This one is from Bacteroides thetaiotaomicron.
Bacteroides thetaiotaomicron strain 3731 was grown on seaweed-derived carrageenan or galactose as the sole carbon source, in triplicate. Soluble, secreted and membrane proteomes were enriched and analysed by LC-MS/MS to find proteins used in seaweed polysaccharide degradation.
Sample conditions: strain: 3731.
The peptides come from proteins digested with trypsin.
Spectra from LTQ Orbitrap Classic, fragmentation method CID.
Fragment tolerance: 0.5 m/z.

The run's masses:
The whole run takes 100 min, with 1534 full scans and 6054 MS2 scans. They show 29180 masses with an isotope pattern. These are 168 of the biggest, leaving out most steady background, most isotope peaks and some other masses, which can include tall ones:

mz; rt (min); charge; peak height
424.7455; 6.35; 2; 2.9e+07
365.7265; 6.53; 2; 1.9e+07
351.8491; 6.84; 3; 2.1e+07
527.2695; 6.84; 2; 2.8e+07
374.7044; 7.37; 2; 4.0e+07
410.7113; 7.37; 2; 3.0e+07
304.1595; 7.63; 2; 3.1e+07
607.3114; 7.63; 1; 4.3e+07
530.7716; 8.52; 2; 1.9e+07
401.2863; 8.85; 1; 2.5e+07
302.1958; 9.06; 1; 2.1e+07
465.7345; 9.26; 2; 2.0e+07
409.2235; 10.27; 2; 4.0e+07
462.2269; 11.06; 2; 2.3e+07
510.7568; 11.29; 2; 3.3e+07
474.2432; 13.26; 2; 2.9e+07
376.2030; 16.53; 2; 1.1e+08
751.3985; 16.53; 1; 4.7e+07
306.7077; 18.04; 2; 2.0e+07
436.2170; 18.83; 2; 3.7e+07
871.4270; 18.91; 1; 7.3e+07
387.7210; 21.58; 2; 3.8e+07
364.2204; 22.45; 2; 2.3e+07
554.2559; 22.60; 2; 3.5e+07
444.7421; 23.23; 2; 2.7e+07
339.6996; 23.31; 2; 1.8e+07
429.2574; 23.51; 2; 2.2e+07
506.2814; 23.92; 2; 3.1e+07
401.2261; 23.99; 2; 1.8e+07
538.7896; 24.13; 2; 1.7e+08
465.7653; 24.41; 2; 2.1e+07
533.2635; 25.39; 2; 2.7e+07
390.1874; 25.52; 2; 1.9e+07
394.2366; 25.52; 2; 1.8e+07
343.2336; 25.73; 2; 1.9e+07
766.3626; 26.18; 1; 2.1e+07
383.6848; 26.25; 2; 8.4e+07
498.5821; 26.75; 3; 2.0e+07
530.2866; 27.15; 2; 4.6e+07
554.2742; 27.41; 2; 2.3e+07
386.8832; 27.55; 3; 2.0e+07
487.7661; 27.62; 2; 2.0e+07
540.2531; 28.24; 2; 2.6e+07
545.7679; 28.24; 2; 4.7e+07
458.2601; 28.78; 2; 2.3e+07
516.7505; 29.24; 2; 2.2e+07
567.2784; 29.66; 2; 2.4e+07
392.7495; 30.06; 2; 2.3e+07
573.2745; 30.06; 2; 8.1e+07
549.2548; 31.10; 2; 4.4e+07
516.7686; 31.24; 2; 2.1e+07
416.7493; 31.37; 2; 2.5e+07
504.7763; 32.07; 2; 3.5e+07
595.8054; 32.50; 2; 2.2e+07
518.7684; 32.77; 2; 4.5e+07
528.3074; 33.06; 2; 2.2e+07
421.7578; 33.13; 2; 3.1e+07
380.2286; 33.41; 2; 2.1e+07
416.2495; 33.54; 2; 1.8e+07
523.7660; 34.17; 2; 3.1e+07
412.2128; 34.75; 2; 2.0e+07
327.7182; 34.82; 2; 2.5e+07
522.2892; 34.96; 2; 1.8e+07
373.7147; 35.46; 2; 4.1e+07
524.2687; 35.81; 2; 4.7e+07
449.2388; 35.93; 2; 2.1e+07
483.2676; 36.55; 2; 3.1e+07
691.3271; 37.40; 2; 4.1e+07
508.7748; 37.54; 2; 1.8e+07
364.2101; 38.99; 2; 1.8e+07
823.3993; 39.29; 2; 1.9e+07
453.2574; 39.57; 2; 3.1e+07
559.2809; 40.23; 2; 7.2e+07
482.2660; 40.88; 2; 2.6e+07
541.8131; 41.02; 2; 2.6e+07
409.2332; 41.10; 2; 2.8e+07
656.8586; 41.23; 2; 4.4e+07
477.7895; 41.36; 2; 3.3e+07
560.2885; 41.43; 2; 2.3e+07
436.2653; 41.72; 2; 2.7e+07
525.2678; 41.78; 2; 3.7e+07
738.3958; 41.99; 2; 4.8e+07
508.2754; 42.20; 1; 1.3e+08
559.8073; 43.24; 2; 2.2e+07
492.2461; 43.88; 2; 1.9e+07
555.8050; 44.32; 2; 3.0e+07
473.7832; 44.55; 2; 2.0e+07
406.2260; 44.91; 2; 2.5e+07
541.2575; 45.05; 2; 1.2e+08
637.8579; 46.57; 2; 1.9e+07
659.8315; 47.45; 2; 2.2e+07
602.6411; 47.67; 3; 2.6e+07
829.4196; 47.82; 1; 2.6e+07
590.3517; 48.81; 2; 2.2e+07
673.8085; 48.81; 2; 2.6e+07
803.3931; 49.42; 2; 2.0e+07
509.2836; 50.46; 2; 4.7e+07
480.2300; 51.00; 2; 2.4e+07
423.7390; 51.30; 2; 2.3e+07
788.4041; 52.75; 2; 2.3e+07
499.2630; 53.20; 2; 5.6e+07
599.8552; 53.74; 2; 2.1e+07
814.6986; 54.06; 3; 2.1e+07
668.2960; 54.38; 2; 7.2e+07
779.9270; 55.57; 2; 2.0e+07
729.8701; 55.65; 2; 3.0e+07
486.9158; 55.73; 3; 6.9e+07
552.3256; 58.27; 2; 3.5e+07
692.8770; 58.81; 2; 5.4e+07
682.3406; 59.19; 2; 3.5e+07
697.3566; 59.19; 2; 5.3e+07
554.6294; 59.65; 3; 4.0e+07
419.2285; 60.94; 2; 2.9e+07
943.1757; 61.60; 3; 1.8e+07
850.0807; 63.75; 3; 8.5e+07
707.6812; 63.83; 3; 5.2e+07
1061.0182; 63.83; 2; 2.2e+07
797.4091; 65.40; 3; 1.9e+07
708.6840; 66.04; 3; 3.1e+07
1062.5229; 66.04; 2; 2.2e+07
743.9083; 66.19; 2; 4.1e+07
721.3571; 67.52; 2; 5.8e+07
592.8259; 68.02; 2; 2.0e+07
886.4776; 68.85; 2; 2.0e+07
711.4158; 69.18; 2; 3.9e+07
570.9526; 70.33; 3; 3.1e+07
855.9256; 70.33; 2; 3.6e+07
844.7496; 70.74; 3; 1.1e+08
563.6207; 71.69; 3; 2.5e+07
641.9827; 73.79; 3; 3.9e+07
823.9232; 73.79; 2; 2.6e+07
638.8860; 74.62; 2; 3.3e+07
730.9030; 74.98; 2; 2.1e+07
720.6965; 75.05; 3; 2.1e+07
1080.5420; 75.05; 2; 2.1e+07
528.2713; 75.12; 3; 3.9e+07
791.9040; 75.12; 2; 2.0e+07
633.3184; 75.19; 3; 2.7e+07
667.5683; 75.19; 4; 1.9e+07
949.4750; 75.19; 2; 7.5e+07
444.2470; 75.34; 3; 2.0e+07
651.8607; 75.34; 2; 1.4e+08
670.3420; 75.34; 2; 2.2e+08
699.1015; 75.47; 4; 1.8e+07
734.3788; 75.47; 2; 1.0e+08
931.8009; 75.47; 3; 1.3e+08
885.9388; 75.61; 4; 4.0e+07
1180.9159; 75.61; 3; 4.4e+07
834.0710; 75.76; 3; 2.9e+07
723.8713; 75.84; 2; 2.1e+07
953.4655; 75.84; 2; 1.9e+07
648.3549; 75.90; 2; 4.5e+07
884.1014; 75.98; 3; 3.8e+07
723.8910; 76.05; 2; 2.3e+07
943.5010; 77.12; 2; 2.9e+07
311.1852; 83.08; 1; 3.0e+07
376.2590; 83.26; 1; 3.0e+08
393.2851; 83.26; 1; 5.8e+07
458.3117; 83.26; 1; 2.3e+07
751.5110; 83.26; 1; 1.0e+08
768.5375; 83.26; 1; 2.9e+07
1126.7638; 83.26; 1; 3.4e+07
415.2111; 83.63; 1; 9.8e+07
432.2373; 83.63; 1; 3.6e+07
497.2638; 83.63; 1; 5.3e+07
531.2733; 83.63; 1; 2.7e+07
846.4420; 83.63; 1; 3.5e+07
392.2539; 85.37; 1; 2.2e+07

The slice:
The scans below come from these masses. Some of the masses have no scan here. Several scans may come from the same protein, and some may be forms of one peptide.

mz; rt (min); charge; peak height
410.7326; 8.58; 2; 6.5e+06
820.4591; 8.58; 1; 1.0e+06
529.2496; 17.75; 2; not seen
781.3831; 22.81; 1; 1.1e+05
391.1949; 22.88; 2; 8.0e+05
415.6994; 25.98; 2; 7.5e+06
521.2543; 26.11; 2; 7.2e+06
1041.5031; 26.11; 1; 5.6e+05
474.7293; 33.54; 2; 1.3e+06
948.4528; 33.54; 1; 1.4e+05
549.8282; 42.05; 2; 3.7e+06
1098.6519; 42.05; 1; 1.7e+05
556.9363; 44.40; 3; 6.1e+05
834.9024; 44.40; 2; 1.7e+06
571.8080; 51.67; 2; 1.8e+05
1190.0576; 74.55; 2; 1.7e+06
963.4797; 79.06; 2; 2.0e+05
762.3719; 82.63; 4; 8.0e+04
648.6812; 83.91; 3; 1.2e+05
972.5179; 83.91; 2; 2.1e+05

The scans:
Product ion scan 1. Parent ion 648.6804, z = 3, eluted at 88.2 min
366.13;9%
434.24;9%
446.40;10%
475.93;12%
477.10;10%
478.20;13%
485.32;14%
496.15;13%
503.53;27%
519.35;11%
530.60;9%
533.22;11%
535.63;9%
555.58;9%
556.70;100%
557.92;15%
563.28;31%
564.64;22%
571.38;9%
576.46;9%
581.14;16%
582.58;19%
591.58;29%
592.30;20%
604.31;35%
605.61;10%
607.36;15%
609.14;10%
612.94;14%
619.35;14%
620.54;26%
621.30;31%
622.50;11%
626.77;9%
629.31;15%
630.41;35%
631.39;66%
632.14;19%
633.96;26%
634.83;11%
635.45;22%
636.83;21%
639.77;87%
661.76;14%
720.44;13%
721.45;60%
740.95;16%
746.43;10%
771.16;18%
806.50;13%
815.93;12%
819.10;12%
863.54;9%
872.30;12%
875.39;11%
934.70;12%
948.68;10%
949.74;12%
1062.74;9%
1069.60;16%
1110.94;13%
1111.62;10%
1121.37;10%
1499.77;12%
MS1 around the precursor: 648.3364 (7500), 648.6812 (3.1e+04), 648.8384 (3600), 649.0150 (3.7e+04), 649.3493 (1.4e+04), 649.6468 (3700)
Assignments: 721.45 -> b(14)++, 604.31 -> y(6), 635.45 -> b(12)++, 592.30 -> b(11)++, 740.95 -> b(15)-H2O++, 1069.60 -> b(10), 485.32 -> b(5), 806.50 -> b(16)++ or y(16)-H2O++, 815.93 -> y(16)++, 875.39 -> y(9), 446.40 -> y(4), 535.63 -> b(10)++
Proposed peptides:
#1 LSNAVDLNLELSATGLEGK (90%)
Protein: Membrane protein (BatF92_03460, A0A0P0EVI9)

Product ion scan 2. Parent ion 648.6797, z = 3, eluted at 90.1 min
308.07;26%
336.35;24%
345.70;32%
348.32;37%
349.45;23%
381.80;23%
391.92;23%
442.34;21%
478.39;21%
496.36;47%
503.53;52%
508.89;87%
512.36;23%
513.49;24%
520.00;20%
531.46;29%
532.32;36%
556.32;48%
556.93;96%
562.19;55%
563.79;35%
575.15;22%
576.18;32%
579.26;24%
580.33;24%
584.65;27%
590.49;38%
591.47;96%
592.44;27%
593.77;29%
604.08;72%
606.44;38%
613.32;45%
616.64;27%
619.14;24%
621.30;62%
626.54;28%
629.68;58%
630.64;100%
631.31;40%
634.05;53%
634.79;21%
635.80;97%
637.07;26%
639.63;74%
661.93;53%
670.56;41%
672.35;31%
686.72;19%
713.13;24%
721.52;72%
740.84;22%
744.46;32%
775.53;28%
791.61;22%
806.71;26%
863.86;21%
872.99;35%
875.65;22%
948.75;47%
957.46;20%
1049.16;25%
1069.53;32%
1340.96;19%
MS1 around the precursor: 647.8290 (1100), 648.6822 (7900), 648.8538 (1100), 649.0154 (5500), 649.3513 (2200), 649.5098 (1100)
Same precursor as scan 1, but 2 min later. The peaks in common include that scan's b(10), b(12)++, b(14)++ and y(9).
Assignments: 635.80 -> b(12)++, 721.52 -> b(14)++, 661.93 -> b(13)-H2O++, 1069.53 -> b(10), 626.54 -> b(12)-H2O++, 616.64 -> y(12)++, 806.71 -> b(16)++ or y(16)-H2O++, 381.80 -> y(8)++, 875.65 -> y(9), 740.84 -> b(15)-H2O++
Proposed peptides:
#1 LSNAVDLNLELSATGLEGK (90%)
Protein: Membrane protein (BatF92_03460, A0A0P0EVI9)

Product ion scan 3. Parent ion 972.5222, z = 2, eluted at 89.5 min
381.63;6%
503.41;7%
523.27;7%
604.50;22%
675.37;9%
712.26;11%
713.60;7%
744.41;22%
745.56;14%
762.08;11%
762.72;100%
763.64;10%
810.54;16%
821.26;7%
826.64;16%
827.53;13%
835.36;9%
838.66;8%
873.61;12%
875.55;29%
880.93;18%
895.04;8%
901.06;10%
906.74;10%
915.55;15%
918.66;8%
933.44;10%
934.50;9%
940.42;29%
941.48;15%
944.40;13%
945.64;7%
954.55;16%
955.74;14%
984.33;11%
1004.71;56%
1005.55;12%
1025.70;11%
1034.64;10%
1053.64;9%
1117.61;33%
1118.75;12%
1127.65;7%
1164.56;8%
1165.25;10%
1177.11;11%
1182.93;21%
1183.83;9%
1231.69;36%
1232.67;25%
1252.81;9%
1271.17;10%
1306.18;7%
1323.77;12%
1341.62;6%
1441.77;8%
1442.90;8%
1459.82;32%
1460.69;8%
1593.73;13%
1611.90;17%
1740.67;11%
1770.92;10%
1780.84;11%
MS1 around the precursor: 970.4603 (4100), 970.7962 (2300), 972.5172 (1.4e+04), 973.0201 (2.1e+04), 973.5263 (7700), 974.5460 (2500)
Assignments: 762.72 -> y(8), 1004.71 -> y(10), 1231.69 -> y(12), 1117.61 -> y(11), 1459.82 -> y(14), 940.42 -> b(9), 875.55 -> y(9), 1232.67 -> y(12) isotope, 604.50 -> y(6), 744.41 -> y(8)-H2O, 1182.93 -> b(11), 1611.90 -> b(16), 810.54 -> b(8)-NH3, 941.48 -> b(9) isotope, 745.56 -> y(8)-H2O isotope, 1005.55 -> y(10) isotope, 1118.75 -> y(11) isotope, 1323.77 -> b(13)-NH3, 1780.84 -> b(18)-NH3, 763.64 -> y(8) isotope, 1252.81 -> b(12)-NH3, 1183.83 -> b(11) isotope, 675.37 -> y(7), 1441.77 -> b(14), 1164.56 -> b(11)-H2O, 1460.69 -> y(14) isotope, 503.41 -> y(5), 713.60 -> b(7)
Proposed peptides:
#1 LSNAVDLNLELSATGLEGK (90%)
Protein: Membrane protein (BatF92_03460, A0A0P0EVI9)

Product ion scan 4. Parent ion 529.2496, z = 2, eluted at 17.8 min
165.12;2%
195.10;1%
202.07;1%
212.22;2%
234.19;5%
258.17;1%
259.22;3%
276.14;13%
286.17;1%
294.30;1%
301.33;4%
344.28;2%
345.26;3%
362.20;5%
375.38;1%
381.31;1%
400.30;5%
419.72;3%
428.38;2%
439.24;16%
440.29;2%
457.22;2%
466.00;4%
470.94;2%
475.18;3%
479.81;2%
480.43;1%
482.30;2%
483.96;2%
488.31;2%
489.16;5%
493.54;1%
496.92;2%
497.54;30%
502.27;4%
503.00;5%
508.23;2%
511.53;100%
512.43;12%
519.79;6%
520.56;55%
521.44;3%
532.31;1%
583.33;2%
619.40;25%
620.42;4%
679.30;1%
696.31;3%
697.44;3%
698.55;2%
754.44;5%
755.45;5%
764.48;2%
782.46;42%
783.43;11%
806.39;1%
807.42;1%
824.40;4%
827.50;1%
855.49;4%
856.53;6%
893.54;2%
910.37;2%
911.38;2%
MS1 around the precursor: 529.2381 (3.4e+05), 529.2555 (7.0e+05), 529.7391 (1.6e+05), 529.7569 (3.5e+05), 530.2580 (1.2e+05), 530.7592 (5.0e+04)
Assignments: 520.56 -> parent-H2O++, 782.46 -> y(7), 619.40 -> y(6), 439.24 -> b(3), 276.14 -> b(2), 783.43 -> y(7) isotope, 362.20 -> y(3), 234.19 -> y(2), 620.42 -> y(6) isotope, 824.40 -> b(7), 259.22 -> b(2)-NH3, 696.31 -> b(6), 345.26 -> y(3)-NH3, 583.33 -> b(5), 508.23 -> b(4)-H2O, 911.38 -> b(8), 440.29 -> b(3) isotope
Proposed peptides:
#1 M[+15.9949]QYSGLQSK (90%)
Protein: Membrane protein (BatF92_03460, A0A0P0EVI9)

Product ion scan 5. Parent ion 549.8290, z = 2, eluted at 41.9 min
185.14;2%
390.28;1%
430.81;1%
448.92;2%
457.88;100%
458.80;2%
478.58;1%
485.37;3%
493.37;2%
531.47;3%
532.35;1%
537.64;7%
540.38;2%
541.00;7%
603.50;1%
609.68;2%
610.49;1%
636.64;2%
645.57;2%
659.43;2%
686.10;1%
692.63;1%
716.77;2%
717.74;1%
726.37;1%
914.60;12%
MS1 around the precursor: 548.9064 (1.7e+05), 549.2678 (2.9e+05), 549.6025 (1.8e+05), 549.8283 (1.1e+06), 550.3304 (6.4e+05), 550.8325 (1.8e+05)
Assignments: 457.88 -> y(9)++, 914.60 -> y(9), 541.00 -> parent-H2O++, 448.92 -> y(9)-H2O++
Proposed peptides:
#1 IAPTLNVSVGK (99%)
Protein: Membrane protein (BatF92_03460, A0A0P0EVI9)

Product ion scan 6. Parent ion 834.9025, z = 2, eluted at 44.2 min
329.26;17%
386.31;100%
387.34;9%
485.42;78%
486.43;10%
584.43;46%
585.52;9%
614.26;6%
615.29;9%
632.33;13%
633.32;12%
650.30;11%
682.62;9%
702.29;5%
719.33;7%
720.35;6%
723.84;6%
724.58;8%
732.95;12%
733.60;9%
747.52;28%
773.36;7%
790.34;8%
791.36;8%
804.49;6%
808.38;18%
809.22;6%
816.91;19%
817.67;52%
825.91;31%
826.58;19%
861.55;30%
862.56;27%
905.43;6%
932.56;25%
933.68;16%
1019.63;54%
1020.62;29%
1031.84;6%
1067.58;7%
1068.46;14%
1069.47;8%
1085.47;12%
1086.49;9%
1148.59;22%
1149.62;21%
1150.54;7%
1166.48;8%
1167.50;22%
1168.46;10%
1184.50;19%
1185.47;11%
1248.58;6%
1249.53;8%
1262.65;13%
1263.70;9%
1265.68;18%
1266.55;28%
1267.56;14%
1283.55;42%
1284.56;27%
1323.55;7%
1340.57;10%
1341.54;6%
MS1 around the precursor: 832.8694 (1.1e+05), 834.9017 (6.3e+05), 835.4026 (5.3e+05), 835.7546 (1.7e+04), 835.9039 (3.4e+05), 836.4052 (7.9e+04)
Assignments: 386.31 -> y(4), 485.42 -> y(5), 1019.63 -> y(10), 584.43 -> y(6), 1283.55 -> b(12), 825.91 -> parent-H2O++, 861.55 -> y(8), 1020.62 -> y(10) isotope, 747.52 -> y(7), 1266.55 -> b(12)-NH3, 1284.56 -> b(12) isotope, 932.56 -> y(9), 1167.50 -> b(11)-NH3, 1148.59 -> y(11), 1184.50 -> b(11), 808.38 -> b(8), 1265.68 -> b(12)-H2O, 329.26 -> y(3), 933.68 -> y(9) isotope, 1267.56 -> b(12)-NH3 isotope, 1068.46 -> b(10)-NH3, 1262.65 -> y(12), 632.33 -> b(6)-H2O, 1085.47 -> b(10), 732.95 -> y(14)++, 650.30 -> b(6), 1185.47 -> b(11) isotope, 486.43 -> y(5) isotope, 1168.46 -> b(11)-NH3 isotope, 1340.57 -> b(13), 1263.70 -> y(12) isotope, 585.52 -> y(6) isotope, 1086.49 -> b(10) isotope, 682.62 -> y(13)++, 387.34 -> y(4) isotope, 790.34 -> b(8)-H2O, 1166.48 -> b(11)-H2O, 1069.47 -> b(10)-NH3 isotope, 719.33 -> b(7)-H2O, 1323.55 -> b(13)-NH3, 1067.58 -> b(10)-H2O, 1341.54 -> b(13) isotope, 905.43 -> b(9)-NH3, 809.22 -> b(8) isotope
Proposed peptides:
#1 GFTTNESANYVVGGPR (99%)
Protein: Membrane protein (BatF92_03460, A0A0P0EVI9)

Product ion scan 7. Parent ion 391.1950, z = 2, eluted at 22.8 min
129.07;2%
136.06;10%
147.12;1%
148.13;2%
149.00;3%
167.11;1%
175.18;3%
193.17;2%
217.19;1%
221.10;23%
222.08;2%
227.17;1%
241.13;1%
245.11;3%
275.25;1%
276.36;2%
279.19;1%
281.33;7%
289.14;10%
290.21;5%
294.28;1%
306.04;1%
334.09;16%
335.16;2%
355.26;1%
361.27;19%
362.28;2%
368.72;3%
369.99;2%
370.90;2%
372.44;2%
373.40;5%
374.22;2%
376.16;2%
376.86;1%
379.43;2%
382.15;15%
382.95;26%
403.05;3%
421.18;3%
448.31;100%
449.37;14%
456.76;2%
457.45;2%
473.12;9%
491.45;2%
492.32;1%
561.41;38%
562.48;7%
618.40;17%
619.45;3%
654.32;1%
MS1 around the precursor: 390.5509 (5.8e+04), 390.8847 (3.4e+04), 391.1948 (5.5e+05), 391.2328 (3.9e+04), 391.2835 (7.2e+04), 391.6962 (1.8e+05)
Assignments: 448.31 -> y(4), 561.41 -> y(5), 221.10 -> b(2), 361.27 -> y(3), 618.40 -> y(6), 334.09 -> b(3), 382.15 -> parent-H2O++, 449.37 -> y(4) isotope, 281.33 -> y(5)++, 562.48 -> y(5) isotope, 290.21 -> y(2), 619.45 -> y(6) isotope, 175.18 -> y(1), 421.18 -> b(4), 193.17 -> a(2), 362.28 -> y(3) isotope
Proposed peptides:
#1 YGISADR (99%)
Protein: Membrane protein (BatF92_03460, A0A0P0EVI9)

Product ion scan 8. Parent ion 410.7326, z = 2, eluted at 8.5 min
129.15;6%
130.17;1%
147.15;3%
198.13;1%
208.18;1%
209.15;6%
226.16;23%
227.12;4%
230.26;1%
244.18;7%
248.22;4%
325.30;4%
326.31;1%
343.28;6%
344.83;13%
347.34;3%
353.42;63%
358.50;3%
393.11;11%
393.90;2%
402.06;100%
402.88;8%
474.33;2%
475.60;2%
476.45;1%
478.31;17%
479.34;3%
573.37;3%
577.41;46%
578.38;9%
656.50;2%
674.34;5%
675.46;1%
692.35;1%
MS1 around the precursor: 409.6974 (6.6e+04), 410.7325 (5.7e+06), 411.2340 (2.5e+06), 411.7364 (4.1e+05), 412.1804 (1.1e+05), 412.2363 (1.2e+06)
Assignments: 402.06 -> parent-H2O++, 577.41 -> b(5), 226.16 -> y(2)-H2O, 478.31 -> y(4), 578.38 -> b(5) isotope, 244.18 -> y(2), 343.28 -> b(3), 129.15 -> y(1)-H2O, 325.30 -> b(3)-H2O, 573.37 -> y(5)-H2O, 147.15 -> y(1), 479.34 -> y(4) isotope
Proposed peptides:
#1 KTISM[+15.9949]PK (99%)
Protein: DUF4988 domain-containing protein (GAN93_26310, A0A7J5J9U7)

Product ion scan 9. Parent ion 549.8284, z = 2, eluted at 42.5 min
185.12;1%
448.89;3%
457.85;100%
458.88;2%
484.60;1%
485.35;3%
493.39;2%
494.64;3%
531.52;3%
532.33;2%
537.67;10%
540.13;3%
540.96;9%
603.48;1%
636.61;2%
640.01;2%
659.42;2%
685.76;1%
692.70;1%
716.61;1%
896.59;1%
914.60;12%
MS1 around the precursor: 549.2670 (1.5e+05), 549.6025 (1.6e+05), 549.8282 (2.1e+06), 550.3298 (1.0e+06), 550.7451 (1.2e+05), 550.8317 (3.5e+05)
Assignments: 457.85 -> y(9)++, 914.60 -> y(9), 540.96 -> parent-H2O++, 448.89 -> y(9)-H2O++
Proposed peptides:
#1 IAPTLNVSVGK (90%)
Protein: Membrane protein (BatF92_03460, A0A0P0EVI9)

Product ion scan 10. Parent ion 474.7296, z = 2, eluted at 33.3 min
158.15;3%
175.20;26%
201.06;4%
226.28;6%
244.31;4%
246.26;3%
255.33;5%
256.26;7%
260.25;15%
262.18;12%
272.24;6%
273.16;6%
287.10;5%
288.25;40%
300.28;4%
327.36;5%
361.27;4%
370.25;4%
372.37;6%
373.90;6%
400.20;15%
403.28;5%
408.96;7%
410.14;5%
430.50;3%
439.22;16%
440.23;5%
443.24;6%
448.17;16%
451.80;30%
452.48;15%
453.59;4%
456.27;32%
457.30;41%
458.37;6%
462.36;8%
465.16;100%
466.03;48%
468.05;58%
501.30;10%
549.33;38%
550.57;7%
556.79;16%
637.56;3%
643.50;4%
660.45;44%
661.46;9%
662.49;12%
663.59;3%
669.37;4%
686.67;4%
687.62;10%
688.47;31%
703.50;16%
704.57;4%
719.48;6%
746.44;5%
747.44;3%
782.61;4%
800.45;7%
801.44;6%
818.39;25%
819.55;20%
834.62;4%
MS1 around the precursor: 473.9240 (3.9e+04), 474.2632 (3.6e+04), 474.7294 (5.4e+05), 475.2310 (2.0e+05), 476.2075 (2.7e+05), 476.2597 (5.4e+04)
Assignments: 549.33 -> y(4), 175.20 -> y(1), 448.17 -> y(3), 400.20 -> b(5), 662.49 -> y(5), 262.18 -> y(2), 501.30 -> b(6), 287.10 -> b(4), 746.44 -> a(8), 669.37 -> b(7)-H2O, 663.59 -> y(5) isotope, 158.15 -> y(1)-NH3
Proposed peptides:
#1 GGGDITWSR (99%)
Protein: Addiction module toxin, Txe/YoeB family (BatF92_48000, A0A139L1B5)

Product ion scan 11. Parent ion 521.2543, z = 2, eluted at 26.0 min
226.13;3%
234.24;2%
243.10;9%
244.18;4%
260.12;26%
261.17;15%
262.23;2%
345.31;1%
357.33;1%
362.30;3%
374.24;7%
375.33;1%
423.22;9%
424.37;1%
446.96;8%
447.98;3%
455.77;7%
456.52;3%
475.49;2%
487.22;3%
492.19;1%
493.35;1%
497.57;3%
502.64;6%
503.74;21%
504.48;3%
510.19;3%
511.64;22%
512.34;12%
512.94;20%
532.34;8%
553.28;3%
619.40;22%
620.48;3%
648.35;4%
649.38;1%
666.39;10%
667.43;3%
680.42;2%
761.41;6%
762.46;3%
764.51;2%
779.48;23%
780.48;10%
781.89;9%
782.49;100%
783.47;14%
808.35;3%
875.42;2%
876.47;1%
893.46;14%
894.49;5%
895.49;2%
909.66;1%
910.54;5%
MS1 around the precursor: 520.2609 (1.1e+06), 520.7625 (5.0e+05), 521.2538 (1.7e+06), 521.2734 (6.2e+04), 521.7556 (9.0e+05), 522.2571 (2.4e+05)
Compared with scan 4, this peptide measures about 15.99 Da lighter. Recurring here: that scan's y(2), y(3), y(6) and y(7). Shifted by that mass: scan 4's b(2) to 260.12, b(3) to 423.22, b(7) to 808.35, b(8) to 895.49.
Assignments: 782.49 -> y(7), 260.12 -> b(2), 619.40 -> y(6), 893.46 -> y(8)-NH3, 783.47 -> y(7) isotope, 512.34 -> parent-H2O++, 243.10 -> b(2)-NH3, 423.22 -> b(3), 446.96 -> y(8)-H2O++, 532.34 -> y(5), 455.77 -> y(8)++, 910.54 -> y(8), 894.49 -> y(8)-NH3 isotope, 808.35 -> b(7), 362.30 -> y(3), 620.48 -> y(6) isotope, 510.19 -> b(4), 234.24 -> y(2), 895.49 -> b(8), 424.37 -> b(3) isotope, 492.19 -> b(4)-H2O
Proposed peptides:
#1 MQYSGLQSK (99%)
Protein: Membrane protein (BatF92_03460, A0A0P0EVI9)

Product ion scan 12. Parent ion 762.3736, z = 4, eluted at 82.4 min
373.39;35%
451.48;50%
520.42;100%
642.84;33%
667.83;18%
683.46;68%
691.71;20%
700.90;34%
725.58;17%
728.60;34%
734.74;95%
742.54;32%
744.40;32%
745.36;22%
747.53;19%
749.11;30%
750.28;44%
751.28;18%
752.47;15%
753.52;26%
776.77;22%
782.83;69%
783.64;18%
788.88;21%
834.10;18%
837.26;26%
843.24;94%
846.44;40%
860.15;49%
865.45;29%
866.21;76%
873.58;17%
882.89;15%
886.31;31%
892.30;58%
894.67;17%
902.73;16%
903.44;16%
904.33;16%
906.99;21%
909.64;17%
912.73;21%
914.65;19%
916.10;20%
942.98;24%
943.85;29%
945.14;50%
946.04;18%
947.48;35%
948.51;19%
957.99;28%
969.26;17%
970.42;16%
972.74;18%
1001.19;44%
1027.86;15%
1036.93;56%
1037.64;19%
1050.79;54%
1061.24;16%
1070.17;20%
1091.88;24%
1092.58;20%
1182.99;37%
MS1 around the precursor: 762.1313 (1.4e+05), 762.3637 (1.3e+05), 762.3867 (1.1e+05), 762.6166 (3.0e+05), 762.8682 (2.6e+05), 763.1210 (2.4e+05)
Assignments: 520.42 -> y(4), 734.74 -> b(22)+++, 843.24 -> b(24)+++, 683.46 -> y(5), 892.30 -> b(25)+++, 1050.79 -> b(21)++, 1001.19 -> b(20)++, 846.44 -> y(6), 1182.99 -> b(23)++, 373.39 -> y(3), 947.48 -> y(7), 700.90 -> b(21)+++, 865.45 -> b(17)++ or y(16)++, 906.99 -> b(18)-H2O++, 916.10 -> b(18)++, 948.51 -> y(7) isotope, 972.74 -> b(19)++
Proposed peptides:
#1 FDGEHGGKPDYDGILGATLGVTYYFPTR (90%)
Protein: Membrane protein (BatF92_03460, A0A0P0EVI9)

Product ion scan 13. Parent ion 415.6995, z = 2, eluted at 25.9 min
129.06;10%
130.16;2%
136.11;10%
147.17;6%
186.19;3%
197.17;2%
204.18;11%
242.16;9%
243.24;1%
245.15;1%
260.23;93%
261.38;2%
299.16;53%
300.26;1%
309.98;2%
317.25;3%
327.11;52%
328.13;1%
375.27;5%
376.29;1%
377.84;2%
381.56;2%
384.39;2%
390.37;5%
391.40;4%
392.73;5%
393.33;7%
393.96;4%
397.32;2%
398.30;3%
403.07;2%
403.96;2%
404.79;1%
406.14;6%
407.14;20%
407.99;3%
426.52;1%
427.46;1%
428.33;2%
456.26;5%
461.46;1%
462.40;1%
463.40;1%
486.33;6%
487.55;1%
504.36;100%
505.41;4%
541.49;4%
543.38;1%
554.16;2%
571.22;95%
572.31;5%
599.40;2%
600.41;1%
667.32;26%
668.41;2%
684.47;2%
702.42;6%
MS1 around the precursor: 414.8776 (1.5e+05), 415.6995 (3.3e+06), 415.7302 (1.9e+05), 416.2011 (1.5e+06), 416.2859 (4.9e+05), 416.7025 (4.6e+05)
Assignments: none
Proposed peptides: none found

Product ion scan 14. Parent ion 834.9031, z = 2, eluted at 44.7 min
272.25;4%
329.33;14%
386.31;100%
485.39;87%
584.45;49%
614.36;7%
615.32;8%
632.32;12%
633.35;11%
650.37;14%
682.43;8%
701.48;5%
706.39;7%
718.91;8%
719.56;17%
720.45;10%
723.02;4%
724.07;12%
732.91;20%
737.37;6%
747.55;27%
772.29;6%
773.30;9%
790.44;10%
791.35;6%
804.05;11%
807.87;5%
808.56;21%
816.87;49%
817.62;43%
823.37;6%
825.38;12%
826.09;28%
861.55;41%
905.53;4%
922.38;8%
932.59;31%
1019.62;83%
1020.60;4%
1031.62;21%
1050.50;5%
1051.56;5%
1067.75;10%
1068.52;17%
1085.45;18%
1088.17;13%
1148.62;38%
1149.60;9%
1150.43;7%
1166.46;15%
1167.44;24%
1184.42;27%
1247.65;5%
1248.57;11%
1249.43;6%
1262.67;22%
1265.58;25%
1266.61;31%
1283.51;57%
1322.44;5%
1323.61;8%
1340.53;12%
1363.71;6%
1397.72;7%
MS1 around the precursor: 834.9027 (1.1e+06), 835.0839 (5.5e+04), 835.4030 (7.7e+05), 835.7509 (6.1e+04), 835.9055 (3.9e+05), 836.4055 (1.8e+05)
The same precursor as scan 6 and at about the same time. Recurring here: that scan's y(7), y(8), y(9), y(10), y(11), y(12), y(13)++ and y(14)++.
Assignments: 386.31 -> y(4), 485.39 -> y(5), 1019.62 -> y(10), 584.45 -> y(6), 861.55 -> y(8), 1148.62 -> y(11), 932.59 -> y(9), 1266.61 -> b(12)-NH3, 826.09 -> parent-H2O++, 747.55 -> y(7), 1265.58 -> b(12)-H2O, 1262.67 -> y(12), 808.56 -> b(8), 732.91 -> y(14)++, 1085.45 -> b(10), 1068.52 -> b(10)-NH3, 650.37 -> b(6), 329.33 -> y(3), 724.07 -> y(14)-H2O++, 632.32 -> b(6)-H2O, 790.44 -> b(8)-H2O, 1149.60 -> y(11) isotope, 682.43 -> y(13)++, 1323.61 -> b(13)-NH3, 922.38 -> b(9), 1397.72 -> b(14), 737.37 -> b(7), 1363.71 -> y(13), 905.53 -> b(9)-NH3, 1020.60 -> y(10) isotope, 272.25 -> y(2)
Proposed peptides:
#1 GFTTNESANYVVGGPR (99%)
Protein: Membrane protein (BatF92_03460, A0A0P0EVI9)

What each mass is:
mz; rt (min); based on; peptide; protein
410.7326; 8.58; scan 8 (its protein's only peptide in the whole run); KTISM[+15.9949]PK; DUF4988 domain-containing protein (A0A7J5J9U7) (rests on one peptide)
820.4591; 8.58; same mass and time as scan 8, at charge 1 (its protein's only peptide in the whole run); KTISM[+15.9949]PK; DUF4988 domain-containing protein (A0A7J5J9U7) (rests on one peptide)
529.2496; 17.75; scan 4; M[+15.9949]QYSGLQSK; Membrane protein (A0A0P0EVI9)
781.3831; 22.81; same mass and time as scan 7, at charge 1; YGISADR; Membrane protein (A0A0P0EVI9)
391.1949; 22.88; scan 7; YGISADR; Membrane protein (A0A0P0EVI9)
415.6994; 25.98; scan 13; unknown; -
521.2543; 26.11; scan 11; MQYSGLQSK; Membrane protein (A0A0P0EVI9)
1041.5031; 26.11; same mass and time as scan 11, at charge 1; MQYSGLQSK; Membrane protein (A0A0P0EVI9)
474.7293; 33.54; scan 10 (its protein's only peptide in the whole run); GGGDITWSR; Addiction module toxin, Txe/YoeB family (A0A139L1B5) (rests on one peptide)
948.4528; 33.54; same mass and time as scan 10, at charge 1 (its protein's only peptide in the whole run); GGGDITWSR; Addiction module toxin, Txe/YoeB family (A0A139L1B5) (rests on one peptide)
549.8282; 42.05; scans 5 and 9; IAPTLNVSVGK; Membrane protein (A0A0P0EVI9)
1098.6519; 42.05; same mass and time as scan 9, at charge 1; IAPTLNVSVGK; Membrane protein (A0A0P0EVI9)
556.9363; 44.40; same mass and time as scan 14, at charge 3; GFTTNESANYVVGGPR; Membrane protein (A0A0P0EVI9)
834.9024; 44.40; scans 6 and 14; GFTTNESANYVVGGPR; Membrane protein (A0A0P0EVI9)
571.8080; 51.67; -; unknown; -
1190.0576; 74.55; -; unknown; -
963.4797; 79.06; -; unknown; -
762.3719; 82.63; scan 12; FDGEHGGKPDYDGILGATLGVTYYFPTR; Membrane protein (A0A0P0EVI9)
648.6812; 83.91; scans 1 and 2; LSNAVDLNLELSATGLEGK; Membrane protein (A0A0P0EVI9)
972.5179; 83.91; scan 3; LSNAVDLNLELSATGLEGK; Membrane protein (A0A0P0EVI9)

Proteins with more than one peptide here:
- Scans 1, 2, 3, 4, 5, 6, 7, 9, 11, 12 and 14: 6 peptides of Membrane protein (BatF92_03460, A0A0P0EVI9). These scans cover residues 73-83, 93-117, 186-232 and 361-367 of its 394 residues.